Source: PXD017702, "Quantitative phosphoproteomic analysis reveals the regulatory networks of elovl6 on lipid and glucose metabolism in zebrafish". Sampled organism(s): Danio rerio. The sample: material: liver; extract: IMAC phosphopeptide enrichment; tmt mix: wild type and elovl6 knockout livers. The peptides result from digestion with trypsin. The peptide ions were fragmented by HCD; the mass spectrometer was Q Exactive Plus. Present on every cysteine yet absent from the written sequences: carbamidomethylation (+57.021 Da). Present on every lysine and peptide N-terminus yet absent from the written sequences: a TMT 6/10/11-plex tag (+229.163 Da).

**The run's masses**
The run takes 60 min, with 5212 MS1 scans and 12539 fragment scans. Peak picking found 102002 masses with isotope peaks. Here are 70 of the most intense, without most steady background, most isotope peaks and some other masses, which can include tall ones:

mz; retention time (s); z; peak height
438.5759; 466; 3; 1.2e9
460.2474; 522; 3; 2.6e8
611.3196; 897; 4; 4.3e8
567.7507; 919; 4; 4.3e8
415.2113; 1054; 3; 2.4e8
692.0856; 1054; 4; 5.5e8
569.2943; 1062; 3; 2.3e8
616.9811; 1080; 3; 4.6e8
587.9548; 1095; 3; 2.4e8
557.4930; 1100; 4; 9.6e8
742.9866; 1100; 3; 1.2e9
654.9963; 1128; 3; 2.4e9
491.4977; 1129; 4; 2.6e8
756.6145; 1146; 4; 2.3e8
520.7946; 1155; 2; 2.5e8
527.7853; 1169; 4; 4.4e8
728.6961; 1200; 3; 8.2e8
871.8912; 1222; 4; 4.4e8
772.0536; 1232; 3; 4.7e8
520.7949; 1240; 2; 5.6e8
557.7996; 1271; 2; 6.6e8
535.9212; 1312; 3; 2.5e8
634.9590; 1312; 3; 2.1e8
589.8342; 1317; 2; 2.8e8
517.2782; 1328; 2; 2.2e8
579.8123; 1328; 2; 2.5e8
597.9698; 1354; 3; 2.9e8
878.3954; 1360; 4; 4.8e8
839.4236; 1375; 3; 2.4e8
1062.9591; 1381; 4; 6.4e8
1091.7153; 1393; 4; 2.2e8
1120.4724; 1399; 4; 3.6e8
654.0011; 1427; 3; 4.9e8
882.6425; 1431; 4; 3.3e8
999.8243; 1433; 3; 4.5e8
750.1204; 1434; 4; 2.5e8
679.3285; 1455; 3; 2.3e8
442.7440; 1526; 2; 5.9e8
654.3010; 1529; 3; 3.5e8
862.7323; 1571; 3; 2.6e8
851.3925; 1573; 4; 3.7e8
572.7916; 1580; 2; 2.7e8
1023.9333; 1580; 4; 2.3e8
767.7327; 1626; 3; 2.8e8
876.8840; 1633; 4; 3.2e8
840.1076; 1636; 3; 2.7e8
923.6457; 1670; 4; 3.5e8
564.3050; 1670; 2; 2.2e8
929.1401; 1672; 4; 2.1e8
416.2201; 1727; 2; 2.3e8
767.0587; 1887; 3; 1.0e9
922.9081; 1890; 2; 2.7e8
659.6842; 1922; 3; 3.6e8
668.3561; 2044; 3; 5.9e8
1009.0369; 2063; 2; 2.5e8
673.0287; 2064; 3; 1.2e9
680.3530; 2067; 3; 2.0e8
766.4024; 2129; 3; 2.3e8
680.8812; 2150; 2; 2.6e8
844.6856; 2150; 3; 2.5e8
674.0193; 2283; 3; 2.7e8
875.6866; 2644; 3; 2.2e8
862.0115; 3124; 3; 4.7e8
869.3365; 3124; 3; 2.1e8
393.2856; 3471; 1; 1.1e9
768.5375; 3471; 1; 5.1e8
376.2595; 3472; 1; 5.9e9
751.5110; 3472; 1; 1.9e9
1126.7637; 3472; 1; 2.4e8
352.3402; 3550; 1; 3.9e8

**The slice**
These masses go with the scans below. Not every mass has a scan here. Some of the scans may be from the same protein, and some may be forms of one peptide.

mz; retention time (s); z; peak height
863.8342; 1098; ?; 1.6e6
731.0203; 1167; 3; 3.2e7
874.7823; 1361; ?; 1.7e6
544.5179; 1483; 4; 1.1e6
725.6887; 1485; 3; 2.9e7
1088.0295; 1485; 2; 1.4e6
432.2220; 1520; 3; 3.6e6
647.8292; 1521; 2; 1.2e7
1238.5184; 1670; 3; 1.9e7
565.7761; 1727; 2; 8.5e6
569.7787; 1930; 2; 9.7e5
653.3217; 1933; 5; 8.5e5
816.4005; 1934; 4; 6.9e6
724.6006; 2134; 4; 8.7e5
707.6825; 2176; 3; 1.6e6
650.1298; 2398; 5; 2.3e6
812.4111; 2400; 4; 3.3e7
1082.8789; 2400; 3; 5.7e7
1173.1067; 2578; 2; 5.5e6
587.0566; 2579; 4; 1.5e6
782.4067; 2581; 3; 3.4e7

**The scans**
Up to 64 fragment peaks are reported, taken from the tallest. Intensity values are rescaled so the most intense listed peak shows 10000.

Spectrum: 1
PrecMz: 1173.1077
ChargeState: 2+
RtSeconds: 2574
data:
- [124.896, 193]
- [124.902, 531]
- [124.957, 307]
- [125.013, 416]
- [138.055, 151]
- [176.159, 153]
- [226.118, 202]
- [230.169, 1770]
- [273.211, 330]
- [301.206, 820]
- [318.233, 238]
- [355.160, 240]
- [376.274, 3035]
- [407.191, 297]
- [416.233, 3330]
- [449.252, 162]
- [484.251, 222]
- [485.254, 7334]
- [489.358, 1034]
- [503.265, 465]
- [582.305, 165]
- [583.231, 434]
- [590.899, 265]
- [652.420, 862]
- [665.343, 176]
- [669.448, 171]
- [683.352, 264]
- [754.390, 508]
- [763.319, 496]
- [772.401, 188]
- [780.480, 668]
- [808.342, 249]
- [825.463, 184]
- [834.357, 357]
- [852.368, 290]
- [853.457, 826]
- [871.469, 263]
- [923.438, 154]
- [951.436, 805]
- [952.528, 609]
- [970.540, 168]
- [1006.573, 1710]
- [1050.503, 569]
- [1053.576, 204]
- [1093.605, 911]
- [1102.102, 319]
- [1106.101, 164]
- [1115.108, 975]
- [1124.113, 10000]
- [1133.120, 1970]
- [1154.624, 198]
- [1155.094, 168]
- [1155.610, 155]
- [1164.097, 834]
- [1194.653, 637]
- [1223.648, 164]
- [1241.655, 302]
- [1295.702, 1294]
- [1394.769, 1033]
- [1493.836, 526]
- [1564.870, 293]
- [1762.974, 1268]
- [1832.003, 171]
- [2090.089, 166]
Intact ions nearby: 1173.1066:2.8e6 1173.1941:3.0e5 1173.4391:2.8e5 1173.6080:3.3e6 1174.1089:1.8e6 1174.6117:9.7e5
Peaks accounted for: 376.274 y1, 489.358 y2, 652.420 y3, 780.480 y4, 1006.573 y6, 1093.605 y7, 1194.653 y8, 1295.702 y9, 1394.769 y10, 1493.836 y11, 1564.870 y12, 1762.974 y14, 301.206 b1, 416.233 b2, 583.231 b3, 852.368 b6, 951.436 b7, 1050.503 b8, 1832.003 y15-H3PO4, 485.254 b3-H3PO4, 582.305 b4-H3PO4, 683.352 b5-H3PO4, 763.319 b5-H2O, 754.390 b6-H3PO4, 834.357 b6-H2O, 853.457 b7-H3PO4, 952.528 b8-H3PO4, 1053.576 b9-H3PO4, 1154.624 b10-H3PO4, 1241.655 b11-H3PO4, 273.211 a1, 923.438 a7, 1124.113 precursor-H3PO4++, 1164.097 precursor-H2O++, 355.160 int PEQ, 230.169 cleaved tag
Leading candidate: ADS[Phospho]PTAVVTTSPEQYIK (0.99)
Protein: Eukaryotic translation initiation factor 4E family member 1c isoform X1 (eif4e1c, A0AC58H109)

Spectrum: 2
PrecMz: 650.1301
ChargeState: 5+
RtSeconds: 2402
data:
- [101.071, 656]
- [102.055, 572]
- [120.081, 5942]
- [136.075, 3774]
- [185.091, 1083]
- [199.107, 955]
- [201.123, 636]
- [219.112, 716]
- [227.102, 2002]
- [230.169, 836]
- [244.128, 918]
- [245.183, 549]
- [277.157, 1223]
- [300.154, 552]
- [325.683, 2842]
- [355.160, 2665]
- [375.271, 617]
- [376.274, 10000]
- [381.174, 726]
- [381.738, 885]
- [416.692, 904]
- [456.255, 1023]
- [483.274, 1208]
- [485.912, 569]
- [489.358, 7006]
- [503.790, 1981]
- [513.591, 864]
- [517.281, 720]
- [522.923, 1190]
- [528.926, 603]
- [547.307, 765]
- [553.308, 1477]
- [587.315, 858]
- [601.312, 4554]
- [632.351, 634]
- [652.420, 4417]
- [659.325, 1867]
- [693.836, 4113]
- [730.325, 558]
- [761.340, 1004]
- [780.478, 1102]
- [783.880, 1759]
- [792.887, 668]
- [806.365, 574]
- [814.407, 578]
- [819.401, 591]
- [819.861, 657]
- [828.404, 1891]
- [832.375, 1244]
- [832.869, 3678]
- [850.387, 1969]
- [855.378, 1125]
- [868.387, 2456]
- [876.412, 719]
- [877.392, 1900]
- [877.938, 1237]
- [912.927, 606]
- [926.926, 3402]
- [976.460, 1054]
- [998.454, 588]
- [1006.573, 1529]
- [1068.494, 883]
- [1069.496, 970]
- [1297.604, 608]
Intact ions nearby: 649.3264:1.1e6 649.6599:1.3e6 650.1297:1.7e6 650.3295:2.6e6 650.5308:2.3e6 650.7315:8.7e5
Compared with scan 1, the neutral mass is about 901.41 Da heavier. The peaks in common include scan 1's y1, y2, y3, y4 and y6.
Peaks accounted for: 376.274 y1, 489.358 y2, 245.183 y2++, 652.420 y3, 780.478 y4, 1006.573 y6, 503.790 y6++, 547.307 y7++, 517.281 b3, 876.412 b6, 659.325 b10++, 877.392 b14++, 926.926 b15++, 976.460 b16++, 693.836 b11-H3PO4++, 792.887 b13-H3PO4++, 832.869 b13-H2O++, 828.404 b14-H3PO4++, 868.387 b14-H2O++, 877.938 b15-H3PO4++, 1068.494 b18-H2O++, 185.091 int SP, 199.107 int PT, 201.123 int VT, 227.102 int PE, 355.160 int PEQ, 456.255 int EVRA, 101.071 immonium Q, 102.055 immonium E, 136.075 immonium Y, 230.169 cleaved tag
Leading candidate: GTETEEVRADS[Phospho]PTAVVTTSPEQYIK (0.98)
Protein: Eukaryotic translation initiation factor 4E family member 1c isoform X1 (eif4e1c, A0AC58H109)

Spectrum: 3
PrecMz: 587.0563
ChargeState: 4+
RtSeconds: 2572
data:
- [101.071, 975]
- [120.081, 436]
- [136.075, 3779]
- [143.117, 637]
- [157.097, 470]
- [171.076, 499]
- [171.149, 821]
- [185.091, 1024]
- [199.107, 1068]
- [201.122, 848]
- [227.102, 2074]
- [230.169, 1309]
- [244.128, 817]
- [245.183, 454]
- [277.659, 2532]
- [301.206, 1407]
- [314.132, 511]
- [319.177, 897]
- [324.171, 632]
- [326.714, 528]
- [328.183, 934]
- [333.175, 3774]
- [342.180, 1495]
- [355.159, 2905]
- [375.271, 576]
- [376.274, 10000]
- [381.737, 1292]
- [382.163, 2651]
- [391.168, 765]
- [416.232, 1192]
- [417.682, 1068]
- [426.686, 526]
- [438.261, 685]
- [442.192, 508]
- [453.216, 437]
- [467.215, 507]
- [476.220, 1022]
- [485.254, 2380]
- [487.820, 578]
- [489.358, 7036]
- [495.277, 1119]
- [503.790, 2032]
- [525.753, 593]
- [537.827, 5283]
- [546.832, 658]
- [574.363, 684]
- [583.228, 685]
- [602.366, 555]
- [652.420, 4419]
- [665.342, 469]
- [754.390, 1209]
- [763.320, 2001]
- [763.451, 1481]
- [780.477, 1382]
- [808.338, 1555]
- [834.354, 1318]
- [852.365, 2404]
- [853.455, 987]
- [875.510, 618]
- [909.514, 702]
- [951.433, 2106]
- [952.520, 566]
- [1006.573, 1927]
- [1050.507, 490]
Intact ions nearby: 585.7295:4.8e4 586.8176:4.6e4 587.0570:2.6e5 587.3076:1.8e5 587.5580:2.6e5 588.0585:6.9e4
Same neutral mass as scan 1, in a different charge state and at about the same time. Shared peaks include scan 1's b6, b7, b8, y1, y2, y3, y4 and y6.
Peaks accounted for: 376.274 y1, 489.358 y2, 245.183 y2++, 652.420 y3, 326.714 y3++, 780.477 y4, 909.514 y5, 1006.573 y6, 503.790 y6++, 301.206 b1, 416.232 b2, 583.228 b3, 852.365 b6, 951.433 b7, 1050.507 b8, 763.451 y4-NH3, 495.277 y6-NH3++, 485.254 b3-H3PO4, 763.320 b5-H2O, 754.390 b6-H3PO4, 834.354 b6-H2O, 853.455 b7-H3PO4, 952.520 b8-H3PO4, 157.097 int SP-CO, 185.091 int SP, 199.107 int PT, 201.122 int VT, 227.102 int PE, 314.132 int SPE, 355.159 int PEQ, 442.192 int SPEQ, 101.071 immonium Q, 136.075 immonium Y, 230.169 cleaved tag
Leading candidate: ADS[Phospho]PTAVVTTSPEQYIK (0.99)
Protein: Eukaryotic translation initiation factor 4E family member 1c isoform X1 (eif4e1c, A0AC58H109)

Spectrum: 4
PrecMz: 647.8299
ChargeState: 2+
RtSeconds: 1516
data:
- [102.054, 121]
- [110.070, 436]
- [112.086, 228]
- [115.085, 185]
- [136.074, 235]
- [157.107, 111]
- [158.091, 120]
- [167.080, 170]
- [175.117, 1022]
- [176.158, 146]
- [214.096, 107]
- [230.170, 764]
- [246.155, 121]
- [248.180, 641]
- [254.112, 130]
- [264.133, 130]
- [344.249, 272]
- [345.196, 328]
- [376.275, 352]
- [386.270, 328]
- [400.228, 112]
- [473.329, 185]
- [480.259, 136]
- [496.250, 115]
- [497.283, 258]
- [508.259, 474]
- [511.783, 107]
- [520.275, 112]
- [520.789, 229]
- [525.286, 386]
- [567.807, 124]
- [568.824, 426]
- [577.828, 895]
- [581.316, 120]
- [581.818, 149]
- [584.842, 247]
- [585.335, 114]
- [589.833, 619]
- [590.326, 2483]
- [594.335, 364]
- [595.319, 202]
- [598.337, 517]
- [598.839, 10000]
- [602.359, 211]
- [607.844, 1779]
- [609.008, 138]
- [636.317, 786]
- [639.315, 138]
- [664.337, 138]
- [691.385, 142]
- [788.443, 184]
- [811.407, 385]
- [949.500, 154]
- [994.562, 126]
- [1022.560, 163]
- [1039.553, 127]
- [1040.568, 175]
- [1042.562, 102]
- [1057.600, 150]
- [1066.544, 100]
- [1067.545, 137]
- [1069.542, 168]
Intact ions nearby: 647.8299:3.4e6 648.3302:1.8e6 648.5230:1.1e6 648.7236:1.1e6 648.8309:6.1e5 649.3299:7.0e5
Peaks accounted for: 175.117 y1, 246.155 y2, 496.250 y4, 595.319 y5, 386.270 b1, 157.107 y1-H2O, 158.091 y1-NH3, 664.337 y6-H3PO4, 811.407 y7-H3PO4, 602.359 b3-H3PO4, 1022.560 b7-H3PO4, 511.783 b7-H3PO4++, 598.839 precursor-H3PO4++, 639.315 precursor-NH3++, 112.086 immonium R-NH3, 136.074 immonium Y, 230.170 cleaved tag
Leading candidate: RFS[Phospho]VSYAR (0.99)
Protein: Inositol hexakisphosphate and diphosphoinositol-pentakisphosphate kinase 1 isoform X1 (ppip5k1b, A0AC58IY18)

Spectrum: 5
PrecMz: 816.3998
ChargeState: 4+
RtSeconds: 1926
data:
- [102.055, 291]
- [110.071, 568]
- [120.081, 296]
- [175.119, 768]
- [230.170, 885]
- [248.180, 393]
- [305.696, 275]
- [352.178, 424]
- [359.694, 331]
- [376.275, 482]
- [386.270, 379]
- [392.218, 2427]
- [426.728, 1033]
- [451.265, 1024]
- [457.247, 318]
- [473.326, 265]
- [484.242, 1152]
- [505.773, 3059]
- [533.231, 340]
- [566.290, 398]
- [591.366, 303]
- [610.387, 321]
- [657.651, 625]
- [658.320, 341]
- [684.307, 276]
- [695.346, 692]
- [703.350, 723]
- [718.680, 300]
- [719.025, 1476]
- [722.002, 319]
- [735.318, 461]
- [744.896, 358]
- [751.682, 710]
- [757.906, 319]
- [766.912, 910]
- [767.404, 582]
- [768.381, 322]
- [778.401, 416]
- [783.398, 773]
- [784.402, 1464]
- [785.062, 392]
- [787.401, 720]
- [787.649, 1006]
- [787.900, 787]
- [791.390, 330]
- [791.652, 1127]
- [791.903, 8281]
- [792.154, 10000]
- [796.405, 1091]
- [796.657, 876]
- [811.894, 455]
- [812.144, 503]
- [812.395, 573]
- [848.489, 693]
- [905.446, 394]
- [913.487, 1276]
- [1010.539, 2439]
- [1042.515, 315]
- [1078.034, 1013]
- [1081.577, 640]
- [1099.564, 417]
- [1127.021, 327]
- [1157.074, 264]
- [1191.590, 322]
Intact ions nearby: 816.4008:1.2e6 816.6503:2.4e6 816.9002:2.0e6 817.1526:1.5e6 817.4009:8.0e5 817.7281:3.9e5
Peaks accounted for: 175.119 y1, 451.265 y3, 566.290 y4, 703.350 y5, 352.178 y5++, 913.487 y7, 457.247 y7++, 1010.539 y8, 505.773 y8++, 1081.577 y9, 848.489 y13++, 1099.564 y17++, 1157.074 y18++, 386.270 b1, 392.218 b5++, 533.231 b7++, 1127.021 b16++, 751.682 b16+++, 1191.590 y19-H3PO4++, 426.728 b6-H3PO4++, 484.242 b7-H3PO4++, 735.318 b11-H3PO4++, 1042.515 b15-H3PO4++, 1078.034 b16-H3PO4++, 791.903 precursor-H3PO4++++, 811.894 precursor-H2O++++, 812.144 precursor-NH3++++, 102.055 immonium E, 110.071 immonium H, 230.170 cleaved tag, 792.154 precursor-H3PO4++++ iso1, 812.395 precursor-NH3++++ iso1
Leading candidate: RPNADS[Phospho]DEEEDKGSIAPPIHDIYR (0.99)
Protein: Cleavage stimulation factor subunit 3 (cstf3, F1QIB2)

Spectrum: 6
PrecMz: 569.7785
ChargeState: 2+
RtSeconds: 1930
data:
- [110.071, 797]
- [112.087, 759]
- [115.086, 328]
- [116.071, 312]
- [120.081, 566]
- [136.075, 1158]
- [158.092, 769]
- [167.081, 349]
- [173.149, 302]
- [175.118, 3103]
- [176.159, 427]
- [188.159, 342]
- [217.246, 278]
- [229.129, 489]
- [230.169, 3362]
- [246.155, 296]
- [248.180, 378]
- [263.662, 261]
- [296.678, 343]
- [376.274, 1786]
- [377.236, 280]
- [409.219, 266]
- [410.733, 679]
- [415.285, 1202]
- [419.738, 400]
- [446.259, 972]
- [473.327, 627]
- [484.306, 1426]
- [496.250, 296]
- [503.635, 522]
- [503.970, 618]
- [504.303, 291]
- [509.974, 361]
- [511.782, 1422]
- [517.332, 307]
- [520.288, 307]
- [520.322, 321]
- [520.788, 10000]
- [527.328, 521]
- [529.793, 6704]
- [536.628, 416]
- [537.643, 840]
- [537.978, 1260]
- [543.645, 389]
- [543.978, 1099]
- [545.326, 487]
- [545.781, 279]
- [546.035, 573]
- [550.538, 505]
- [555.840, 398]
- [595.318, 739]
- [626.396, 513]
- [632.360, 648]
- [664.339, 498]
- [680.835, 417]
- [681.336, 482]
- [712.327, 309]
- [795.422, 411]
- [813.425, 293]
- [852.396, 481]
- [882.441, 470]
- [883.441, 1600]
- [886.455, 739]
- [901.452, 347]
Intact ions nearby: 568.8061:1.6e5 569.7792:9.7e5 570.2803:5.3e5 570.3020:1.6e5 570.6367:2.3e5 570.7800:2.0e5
Compared with scan 4, this peptide measures about 156.10 Da lighter. Recurring here: that scan's y1, y2, y4 and y5.
Peaks accounted for: 175.118 y1, 246.155 y2, 409.219 y3, 496.250 y4, 595.318 y5, 377.236 b1, 158.092 y1-NH3, 229.129 y2-NH3, 664.339 y6-H3PO4, 446.259 b2-H3PO4, 545.326 b3-H3PO4, 632.360 b4-H3PO4, 712.327 b4-H2O, 795.422 b5-H3PO4, 520.788 precursor-H3PO4++, 112.087 immonium R-NH3, 120.081 immonium F, 136.075 immonium Y, 230.169 cleaved tag
Leading candidate: FS[Phospho]VSYAR (0.99)
Protein: Inositol hexakisphosphate and diphosphoinositol-pentakisphosphate kinase 1 isoform X1 (ppip5k1b, A0AC58IY18)

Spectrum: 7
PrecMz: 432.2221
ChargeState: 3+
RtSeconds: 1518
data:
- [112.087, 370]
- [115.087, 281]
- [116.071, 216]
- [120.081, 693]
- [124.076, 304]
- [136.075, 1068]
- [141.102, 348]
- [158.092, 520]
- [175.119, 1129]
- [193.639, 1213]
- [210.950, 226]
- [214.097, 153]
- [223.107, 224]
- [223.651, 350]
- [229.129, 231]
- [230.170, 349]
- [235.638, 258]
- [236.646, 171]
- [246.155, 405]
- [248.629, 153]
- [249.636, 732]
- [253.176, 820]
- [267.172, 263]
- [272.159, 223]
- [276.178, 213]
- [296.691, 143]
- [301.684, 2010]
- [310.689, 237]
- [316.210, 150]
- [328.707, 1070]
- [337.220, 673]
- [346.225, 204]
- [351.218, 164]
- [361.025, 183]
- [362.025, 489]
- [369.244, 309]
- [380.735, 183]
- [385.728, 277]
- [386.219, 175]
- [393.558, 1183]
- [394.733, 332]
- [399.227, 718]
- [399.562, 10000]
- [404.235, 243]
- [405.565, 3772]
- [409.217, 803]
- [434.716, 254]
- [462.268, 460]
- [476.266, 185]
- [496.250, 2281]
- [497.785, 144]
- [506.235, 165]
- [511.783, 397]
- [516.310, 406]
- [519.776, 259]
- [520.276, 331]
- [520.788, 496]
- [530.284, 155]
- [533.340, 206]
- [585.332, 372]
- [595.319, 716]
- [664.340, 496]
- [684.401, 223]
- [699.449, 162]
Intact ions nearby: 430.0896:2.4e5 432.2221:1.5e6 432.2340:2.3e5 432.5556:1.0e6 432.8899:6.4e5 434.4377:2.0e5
Same neutral mass as scan 4, in a different charge state and at about the same time. Recurring here: scan 4's y1, y2, y4 and y5.
Peaks accounted for: 175.119 y1, 246.155 y2, 409.217 y3, 496.250 y4, 248.629 y4++, 595.319 y5, 193.639 b1++, 533.340 b2, 267.172 b2++, 158.092 y1-NH3, 229.129 y2-NH3, 664.340 y6-H3PO4, 516.310 b2-NH3, 301.684 b3-H3PO4++, 351.218 b4-H3PO4++, 394.733 b5-H3PO4++, 434.716 b5-H2O++, 476.266 b6-H3PO4++, 511.783 b7-H3PO4++, 399.562 precursor-H3PO4+++, 112.087 immonium R-NH3, 120.081 immonium F, 136.075 immonium Y, 230.170 cleaved tag
Leading candidate: RFS[Phospho]VSYAR (0.99)
Protein: Inositol hexakisphosphate and diphosphoinositol-pentakisphosphate kinase 1 isoform X1 (ppip5k1b, A0AC58IY18)

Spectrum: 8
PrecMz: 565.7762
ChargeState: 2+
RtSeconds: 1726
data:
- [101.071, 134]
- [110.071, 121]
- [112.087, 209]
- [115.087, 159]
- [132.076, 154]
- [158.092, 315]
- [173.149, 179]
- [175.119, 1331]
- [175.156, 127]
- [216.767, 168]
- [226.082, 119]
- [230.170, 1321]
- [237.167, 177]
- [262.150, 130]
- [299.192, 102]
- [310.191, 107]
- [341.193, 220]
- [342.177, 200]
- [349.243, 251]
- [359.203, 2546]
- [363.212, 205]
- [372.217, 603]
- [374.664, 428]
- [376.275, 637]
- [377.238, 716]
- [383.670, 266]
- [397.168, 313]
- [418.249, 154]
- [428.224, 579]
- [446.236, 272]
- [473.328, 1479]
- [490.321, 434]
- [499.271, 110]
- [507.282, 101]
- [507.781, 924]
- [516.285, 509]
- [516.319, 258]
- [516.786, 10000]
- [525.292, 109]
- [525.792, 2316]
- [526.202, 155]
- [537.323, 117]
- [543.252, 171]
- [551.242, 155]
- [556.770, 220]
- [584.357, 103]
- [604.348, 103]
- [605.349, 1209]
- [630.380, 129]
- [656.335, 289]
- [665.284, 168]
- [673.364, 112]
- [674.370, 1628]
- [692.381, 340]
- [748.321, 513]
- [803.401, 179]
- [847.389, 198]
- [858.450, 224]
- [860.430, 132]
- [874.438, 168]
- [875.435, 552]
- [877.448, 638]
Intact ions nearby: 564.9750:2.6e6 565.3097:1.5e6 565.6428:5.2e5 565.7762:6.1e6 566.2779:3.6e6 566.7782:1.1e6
Peaks accounted for: 175.119 y1, 262.150 y2, 359.203 y3, 526.202 y4, 377.238 b1, 490.321 b2, 605.349 b3, 158.092 y1-NH3, 341.193 y3-H2O, 342.177 y3-NH3, 428.224 y4-H3PO4, 543.252 y5-H3PO4, 656.335 y6-H3PO4, 674.370 b4-H3PO4, 858.450 b6-H3PO4, 349.243 a1, 516.786 precursor-H3PO4++, 556.770 precursor-H2O++, 112.087 immonium R-NH3, 230.170 cleaved tag
Leading candidate: FLDS[Phospho]PSR (0.99)
Protein: YEATS domain-containing protein 2 (yeats2, F1QAV3)

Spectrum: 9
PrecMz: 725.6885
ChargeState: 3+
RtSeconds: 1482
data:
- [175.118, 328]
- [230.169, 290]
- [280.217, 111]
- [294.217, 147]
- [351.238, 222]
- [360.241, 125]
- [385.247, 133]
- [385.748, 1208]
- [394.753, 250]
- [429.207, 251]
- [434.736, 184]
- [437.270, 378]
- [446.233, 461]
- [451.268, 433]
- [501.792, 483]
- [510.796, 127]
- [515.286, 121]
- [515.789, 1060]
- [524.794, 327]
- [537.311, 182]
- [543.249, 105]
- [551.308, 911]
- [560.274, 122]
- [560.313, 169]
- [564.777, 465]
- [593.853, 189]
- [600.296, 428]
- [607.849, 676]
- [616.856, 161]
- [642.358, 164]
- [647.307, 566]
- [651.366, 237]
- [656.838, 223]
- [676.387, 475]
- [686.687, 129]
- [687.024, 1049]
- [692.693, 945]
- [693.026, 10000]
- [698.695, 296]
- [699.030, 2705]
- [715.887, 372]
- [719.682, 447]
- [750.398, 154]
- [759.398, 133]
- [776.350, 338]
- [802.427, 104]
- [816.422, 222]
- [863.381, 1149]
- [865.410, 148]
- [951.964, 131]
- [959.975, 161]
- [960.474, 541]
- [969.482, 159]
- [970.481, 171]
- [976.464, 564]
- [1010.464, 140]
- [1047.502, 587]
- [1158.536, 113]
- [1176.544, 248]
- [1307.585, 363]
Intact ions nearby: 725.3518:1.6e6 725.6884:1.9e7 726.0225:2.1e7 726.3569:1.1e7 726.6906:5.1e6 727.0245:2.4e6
Peaks accounted for: 175.118 y1, 446.233 y4, 560.274 y5, 647.307 y6, 776.350 y7, 863.381 y8, 976.464 y9, 1047.502 y10, 1176.544 y11, 1307.585 y12, 294.217 b1++, 351.238 b3++, 434.736 b4++, 564.777 b6++, 600.296 b7++, 656.838 b8++, 865.410 b12++, 429.207 y4-NH3, 543.249 y5-NH3, 1158.536 y11-H2O, 385.748 b4-H3PO4++, 451.268 b5-H3PO4++, 515.789 b6-H3PO4++, 551.308 b7-H3PO4++, 607.849 b8-H3PO4++, 651.366 b9-H3PO4++, 715.887 b10-H3PO4++, 759.398 b11-H3PO4++, 816.422 b12-H3PO4++, 693.026 precursor-H3PO4+++, 719.682 precursor-H2O+++, 230.169 cleaved tag
Leading candidate: KGGS[Phospho]MEALSESNPSSR (0.99)
Protein: Inositol hexakisphosphate and diphosphoinositol-pentakisphosphate kinase 1 isoform X1 (ppip5k1b, A0AC58IY18)

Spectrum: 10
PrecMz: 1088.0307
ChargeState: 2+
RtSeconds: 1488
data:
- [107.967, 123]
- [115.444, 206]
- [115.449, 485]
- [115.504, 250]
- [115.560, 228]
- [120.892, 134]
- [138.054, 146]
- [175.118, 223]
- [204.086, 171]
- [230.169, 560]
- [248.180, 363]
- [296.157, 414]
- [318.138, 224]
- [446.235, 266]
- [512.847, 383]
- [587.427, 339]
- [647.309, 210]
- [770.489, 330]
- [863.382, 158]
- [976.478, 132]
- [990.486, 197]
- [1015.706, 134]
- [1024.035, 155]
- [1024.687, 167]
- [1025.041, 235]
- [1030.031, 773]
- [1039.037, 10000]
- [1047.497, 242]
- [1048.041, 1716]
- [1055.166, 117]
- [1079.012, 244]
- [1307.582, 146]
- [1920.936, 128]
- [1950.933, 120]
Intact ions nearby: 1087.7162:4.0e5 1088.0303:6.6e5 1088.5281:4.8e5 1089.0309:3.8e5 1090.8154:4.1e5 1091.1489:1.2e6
The same neutral mass as scan 9, in a different charge state and at about the same time. Recurring here: that scan's y1, y4, y6, y8, y10 and y12.
Peaks accounted for: 175.118 y1, 446.235 y4, 647.309 y6, 863.382 y8, 1047.497 y10, 1307.582 y12, 587.427 b1, 770.489 b4-H3PO4, 1039.037 precursor-H3PO4++, 1079.012 precursor-H2O++, 230.169 cleaved tag
Leading candidate: KGGS[Phospho]MEALSESNPSSR (0.99)
Protein: Inositol hexakisphosphate and diphosphoinositol-pentakisphosphate kinase 1 isoform X1 (ppip5k1b, A0AC58IY18)

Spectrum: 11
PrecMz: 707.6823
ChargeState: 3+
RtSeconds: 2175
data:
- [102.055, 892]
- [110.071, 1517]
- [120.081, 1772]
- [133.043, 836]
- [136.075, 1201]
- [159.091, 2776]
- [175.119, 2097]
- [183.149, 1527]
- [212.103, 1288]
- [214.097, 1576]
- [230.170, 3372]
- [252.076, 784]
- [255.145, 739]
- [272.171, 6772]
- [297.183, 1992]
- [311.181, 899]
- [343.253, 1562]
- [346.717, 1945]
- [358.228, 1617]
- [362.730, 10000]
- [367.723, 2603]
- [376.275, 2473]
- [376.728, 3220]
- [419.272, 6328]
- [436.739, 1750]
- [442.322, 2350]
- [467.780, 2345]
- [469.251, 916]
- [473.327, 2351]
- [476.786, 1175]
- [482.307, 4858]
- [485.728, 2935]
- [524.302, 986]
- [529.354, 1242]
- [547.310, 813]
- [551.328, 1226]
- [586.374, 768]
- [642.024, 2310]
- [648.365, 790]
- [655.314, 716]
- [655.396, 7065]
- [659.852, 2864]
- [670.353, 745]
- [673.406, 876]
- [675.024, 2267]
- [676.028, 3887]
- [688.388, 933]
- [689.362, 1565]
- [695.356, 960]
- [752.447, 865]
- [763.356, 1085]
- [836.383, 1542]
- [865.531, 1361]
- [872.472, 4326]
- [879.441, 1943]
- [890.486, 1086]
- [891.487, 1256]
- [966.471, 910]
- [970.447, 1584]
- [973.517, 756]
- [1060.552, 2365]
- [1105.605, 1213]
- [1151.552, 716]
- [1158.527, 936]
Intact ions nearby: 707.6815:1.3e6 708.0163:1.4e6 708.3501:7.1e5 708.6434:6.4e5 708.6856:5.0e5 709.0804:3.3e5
Peaks accounted for: 175.119 y1, 272.171 y2, 482.307 y4, 970.447 y8, 485.728 y8++, 1158.527 y10, 343.253 b1, 442.322 b2, 529.354 b3, 586.374 b4, 255.145 y2-NH3, 551.328 y5-H3PO4, 688.388 y6-H3PO4, 872.472 y8-H3PO4, 436.739 y8-H3PO4++, 973.517 y9-H3PO4, 1060.552 y10-H3PO4, 655.396 b5-H3PO4, 752.447 b6-H3PO4, 865.531 b7-H3PO4, 675.024 precursor-H3PO4+++, 110.071 immonium H, 230.170 cleaved tag
Leading candidate: IVSGS[Phospho]PISTPSHS[Phospho]PLPR (0.99)
Protein: YEATS domain-containing protein 2 (yeats2, F1QAV3)

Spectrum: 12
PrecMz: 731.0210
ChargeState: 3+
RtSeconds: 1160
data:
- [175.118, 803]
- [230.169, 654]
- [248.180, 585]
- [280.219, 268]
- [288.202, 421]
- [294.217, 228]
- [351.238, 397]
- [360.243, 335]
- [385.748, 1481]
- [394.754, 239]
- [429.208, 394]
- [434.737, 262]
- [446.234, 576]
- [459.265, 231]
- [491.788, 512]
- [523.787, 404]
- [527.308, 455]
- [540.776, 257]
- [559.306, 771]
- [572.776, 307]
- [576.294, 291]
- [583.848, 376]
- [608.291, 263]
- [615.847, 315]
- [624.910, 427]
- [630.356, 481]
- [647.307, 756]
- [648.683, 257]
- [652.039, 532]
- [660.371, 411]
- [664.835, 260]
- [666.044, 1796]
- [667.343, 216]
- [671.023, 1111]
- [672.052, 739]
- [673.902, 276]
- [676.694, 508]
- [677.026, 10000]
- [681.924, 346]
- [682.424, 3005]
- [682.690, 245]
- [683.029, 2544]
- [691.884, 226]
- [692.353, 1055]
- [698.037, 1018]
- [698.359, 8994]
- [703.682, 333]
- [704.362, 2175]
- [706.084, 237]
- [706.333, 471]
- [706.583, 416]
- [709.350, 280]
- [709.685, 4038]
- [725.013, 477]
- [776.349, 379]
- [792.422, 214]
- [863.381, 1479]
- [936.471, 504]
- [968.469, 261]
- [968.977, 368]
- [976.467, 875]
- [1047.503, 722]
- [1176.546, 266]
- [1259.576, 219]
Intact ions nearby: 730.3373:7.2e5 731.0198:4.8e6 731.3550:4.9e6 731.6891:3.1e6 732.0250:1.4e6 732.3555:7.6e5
Compared with scan 10, this peptide measures about 15.99 Da heavier. Shared peaks include that scan's y1, y4, y6, y8 and y10.
Peaks accounted for: 175.118 y1, 446.234 y4, 647.307 y6, 776.349 y7, 863.381 y8, 976.467 y9, 1047.503 y10, 1176.546 y11, 294.217 b1++, 351.238 b3++, 434.737 b4++, 572.776 b6++, 608.291 b7++, 664.835 b8++, 429.208 y4-NH3, 1259.576 y12-CH4SO, 385.748 b4-H3PO4++, 459.265 b5-H3PO4++, 523.787 b6-H3PO4++, 559.306 b7-H3PO4++, 615.847 b8-H3PO4++, 698.359 precursor-H3PO4+++, 709.685 precursor-CH4SO+++, 725.013 precursor-H2O+++, 230.169 cleaved tag
Leading candidate: KGGS[Phospho]M[Oxidation]EALSESNPSSR (0.99)
Protein: Inositol hexakisphosphate and diphosphoinositol-pentakisphosphate kinase 1 isoform X1 (ppip5k1b, A0AC58IY18)

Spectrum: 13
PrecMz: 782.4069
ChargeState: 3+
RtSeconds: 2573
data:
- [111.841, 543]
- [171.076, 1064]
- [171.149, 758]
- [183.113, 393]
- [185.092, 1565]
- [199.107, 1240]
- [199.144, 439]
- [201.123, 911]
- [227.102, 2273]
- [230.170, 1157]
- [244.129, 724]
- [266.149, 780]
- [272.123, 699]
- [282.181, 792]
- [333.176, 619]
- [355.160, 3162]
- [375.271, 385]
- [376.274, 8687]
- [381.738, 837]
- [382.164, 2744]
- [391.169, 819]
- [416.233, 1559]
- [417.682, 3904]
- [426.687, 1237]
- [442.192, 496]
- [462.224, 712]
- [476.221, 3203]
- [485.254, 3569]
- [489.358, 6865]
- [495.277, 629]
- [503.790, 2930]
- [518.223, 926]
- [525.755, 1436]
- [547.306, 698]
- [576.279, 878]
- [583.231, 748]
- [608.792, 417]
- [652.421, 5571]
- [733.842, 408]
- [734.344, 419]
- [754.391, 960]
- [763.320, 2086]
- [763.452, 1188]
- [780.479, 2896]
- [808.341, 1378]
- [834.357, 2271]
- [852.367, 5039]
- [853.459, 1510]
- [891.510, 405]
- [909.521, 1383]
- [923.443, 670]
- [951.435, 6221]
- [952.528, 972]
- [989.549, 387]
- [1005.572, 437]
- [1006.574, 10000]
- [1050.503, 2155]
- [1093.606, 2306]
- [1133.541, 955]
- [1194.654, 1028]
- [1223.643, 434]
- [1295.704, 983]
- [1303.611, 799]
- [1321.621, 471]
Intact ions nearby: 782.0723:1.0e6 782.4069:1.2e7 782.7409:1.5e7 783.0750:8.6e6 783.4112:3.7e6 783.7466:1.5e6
Same neutral mass as scan 1, at another charge and at about the same time. The peaks in common include that scan's y1, y2, y3, y4, y6, y7, y8 and y9.
Peaks accounted for: 376.274 y1, 489.358 y2, 652.421 y3, 780.479 y4, 909.521 y5, 1006.574 y6, 503.790 y6++, 1093.606 y7, 547.306 y7++, 1194.654 y8, 1295.704 y9, 416.233 b2, 583.231 b3, 852.367 b6, 951.435 b7, 1050.503 b8, 763.452 y4-NH3, 891.510 y5-H2O, 989.549 y6-NH3, 495.277 y6-NH3++, 485.254 b3-H3PO4, 763.320 b5-H2O, 754.391 b6-H3PO4, 834.357 b6-H2O, 853.459 b7-H3PO4, 952.528 b8-H3PO4, 1133.541 b9-H2O, 1321.621 b11-H2O, 923.443 a7, 171.149 int VV-CO, 183.113 int VT-H2O, 185.092 int SP, 199.107 int PT, 199.144 int VV, 201.123 int VT, 227.102 int PE, 355.160 int PEQ, 442.192 int SPEQ, 518.223 int PEQY, 230.170 cleaved tag
Leading candidate: ADS[Phospho]PTAVVTTSPEQYIK (0.99)
Protein: Eukaryotic translation initiation factor 4E family member 1c isoform X1 (eif4e1c, A0AC58H109)

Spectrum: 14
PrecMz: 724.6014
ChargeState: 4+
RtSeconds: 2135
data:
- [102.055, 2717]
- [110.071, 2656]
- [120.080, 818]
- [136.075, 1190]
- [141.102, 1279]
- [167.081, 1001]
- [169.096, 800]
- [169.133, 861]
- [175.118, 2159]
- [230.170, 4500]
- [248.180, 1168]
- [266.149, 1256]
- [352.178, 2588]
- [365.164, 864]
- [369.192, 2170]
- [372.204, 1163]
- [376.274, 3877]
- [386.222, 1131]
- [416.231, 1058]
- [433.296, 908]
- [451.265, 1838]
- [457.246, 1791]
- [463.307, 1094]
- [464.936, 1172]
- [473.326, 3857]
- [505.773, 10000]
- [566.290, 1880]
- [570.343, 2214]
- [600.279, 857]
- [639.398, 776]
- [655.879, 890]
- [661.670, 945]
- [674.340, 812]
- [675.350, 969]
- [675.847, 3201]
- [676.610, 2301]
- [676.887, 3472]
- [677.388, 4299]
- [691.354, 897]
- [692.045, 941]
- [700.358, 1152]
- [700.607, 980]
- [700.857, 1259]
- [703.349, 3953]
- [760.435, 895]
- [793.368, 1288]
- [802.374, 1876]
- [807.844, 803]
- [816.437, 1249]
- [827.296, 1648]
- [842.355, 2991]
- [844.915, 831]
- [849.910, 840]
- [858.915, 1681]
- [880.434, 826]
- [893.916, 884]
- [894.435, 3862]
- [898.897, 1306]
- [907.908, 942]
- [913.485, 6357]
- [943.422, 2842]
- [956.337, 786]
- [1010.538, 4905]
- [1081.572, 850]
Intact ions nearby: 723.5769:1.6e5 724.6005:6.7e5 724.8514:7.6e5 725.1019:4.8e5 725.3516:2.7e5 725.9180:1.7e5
Against scan 5, the neutral mass is about 367.19 Da lighter. Shared peaks include scan 5's y4, y5, y5++, y7, y7++, y8, y8++ and y9. Moved by the same mass, divided by the ion's charge: that scan's b16++ to 943.422 (b13++ here).
Peaks accounted for: 175.118 y1, 451.265 y3, 566.290 y4, 703.349 y5, 352.178 y5++, 816.437 y6, 913.485 y7, 457.246 y7++, 1010.538 y8, 505.773 y8++, 1081.572 y9, 416.231 b2, 827.296 b5, 956.337 b6, 807.844 b10++, 907.908 b12++, 943.422 b13++, 600.279 b4-H3PO4, 802.374 b11-H3PO4++, 842.355 b11-H2O++, 858.915 b12-H3PO4++, 898.897 b12-H2O++, 894.435 b13-H3PO4++, 141.102 int AP-CO, 169.096 int AP, 266.149 int APP, 102.055 immonium E, 110.071 immonium H, 136.075 immonium Y, 230.170 cleaved tag
Leading candidate: ADS[Phospho]DEEEDKGSIAPPIHDIYR (0.99)
Protein: Cleavage stimulation factor subunit 3 (cstf3, F1QIB2)

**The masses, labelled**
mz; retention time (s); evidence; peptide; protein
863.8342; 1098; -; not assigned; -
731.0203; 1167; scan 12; KGGS[Phospho]M[Oxidation]EALSESNPSSR; ppip5k1b
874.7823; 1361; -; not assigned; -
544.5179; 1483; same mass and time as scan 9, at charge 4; KGGS[Phospho]MEALSESNPSSR; ppip5k1b
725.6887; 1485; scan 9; KGGS[Phospho]MEALSESNPSSR; ppip5k1b
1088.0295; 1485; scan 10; KGGS[Phospho]MEALSESNPSSR; ppip5k1b
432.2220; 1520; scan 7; RFS[Phospho]VSYAR; ppip5k1b
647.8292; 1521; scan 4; RFS[Phospho]VSYAR; ppip5k1b
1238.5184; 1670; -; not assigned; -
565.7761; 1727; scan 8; FLDS[Phospho]PSR; yeats2
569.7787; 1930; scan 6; FS[Phospho]VSYAR; ppip5k1b
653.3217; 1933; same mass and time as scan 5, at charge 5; RPNADS[Phospho]DEEEDKGSIAPPIHDIYR; cstf3
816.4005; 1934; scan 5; RPNADS[Phospho]DEEEDKGSIAPPIHDIYR; cstf3
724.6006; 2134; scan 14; ADS[Phospho]DEEEDKGSIAPPIHDIYR; cstf3
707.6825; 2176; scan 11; IVSGS[Phospho]PISTPSHS[Phospho]PLPR; yeats2
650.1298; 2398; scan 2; GTETEEVRADS[Phospho]PTAVVTTSPEQYIK; eif4e1c
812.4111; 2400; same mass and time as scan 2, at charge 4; GTETEEVRADS[Phospho]PTAVVTTSPEQYIK; eif4e1c
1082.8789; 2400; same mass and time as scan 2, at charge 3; GTETEEVRADS[Phospho]PTAVVTTSPEQYIK; eif4e1c
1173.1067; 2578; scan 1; ADS[Phospho]PTAVVTTSPEQYIK; eif4e1c
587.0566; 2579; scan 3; ADS[Phospho]PTAVVTTSPEQYIK; eif4e1c
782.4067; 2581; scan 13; ADS[Phospho]PTAVVTTSPEQYIK; eif4e1c

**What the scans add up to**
- Scans 1, 2, 3 and 13: 2 peptides of Eukaryotic translation initiation factor 4E family member 1c isoform X1 (eif4e1c, A0AC58H109). These scans cover residues 25-49 of its 264 residues.
- Scans 4, 6, 7, 9, 10 and 12: 3 peptides of Inositol hexakisphosphate and diphosphoinositol-pentakisphosphate kinase 1 isoform X1 (ppip5k1b, A0AC58IY18). These scans cover residues 981-996 and 1064-1071 of its 1187 residues.
- Scans 5 and 14: 2 peptides of Cleavage stimulation factor subunit 3 (cstf3, F1QIB2). These scans cover residues 685-708 of its 716 residues.
- Scans 8 and 11: 2 peptides of YEATS domain-containing protein 2 (yeats2, F1QAV3). These scans cover residues 117-123 and 457-473 of its 1421 residues.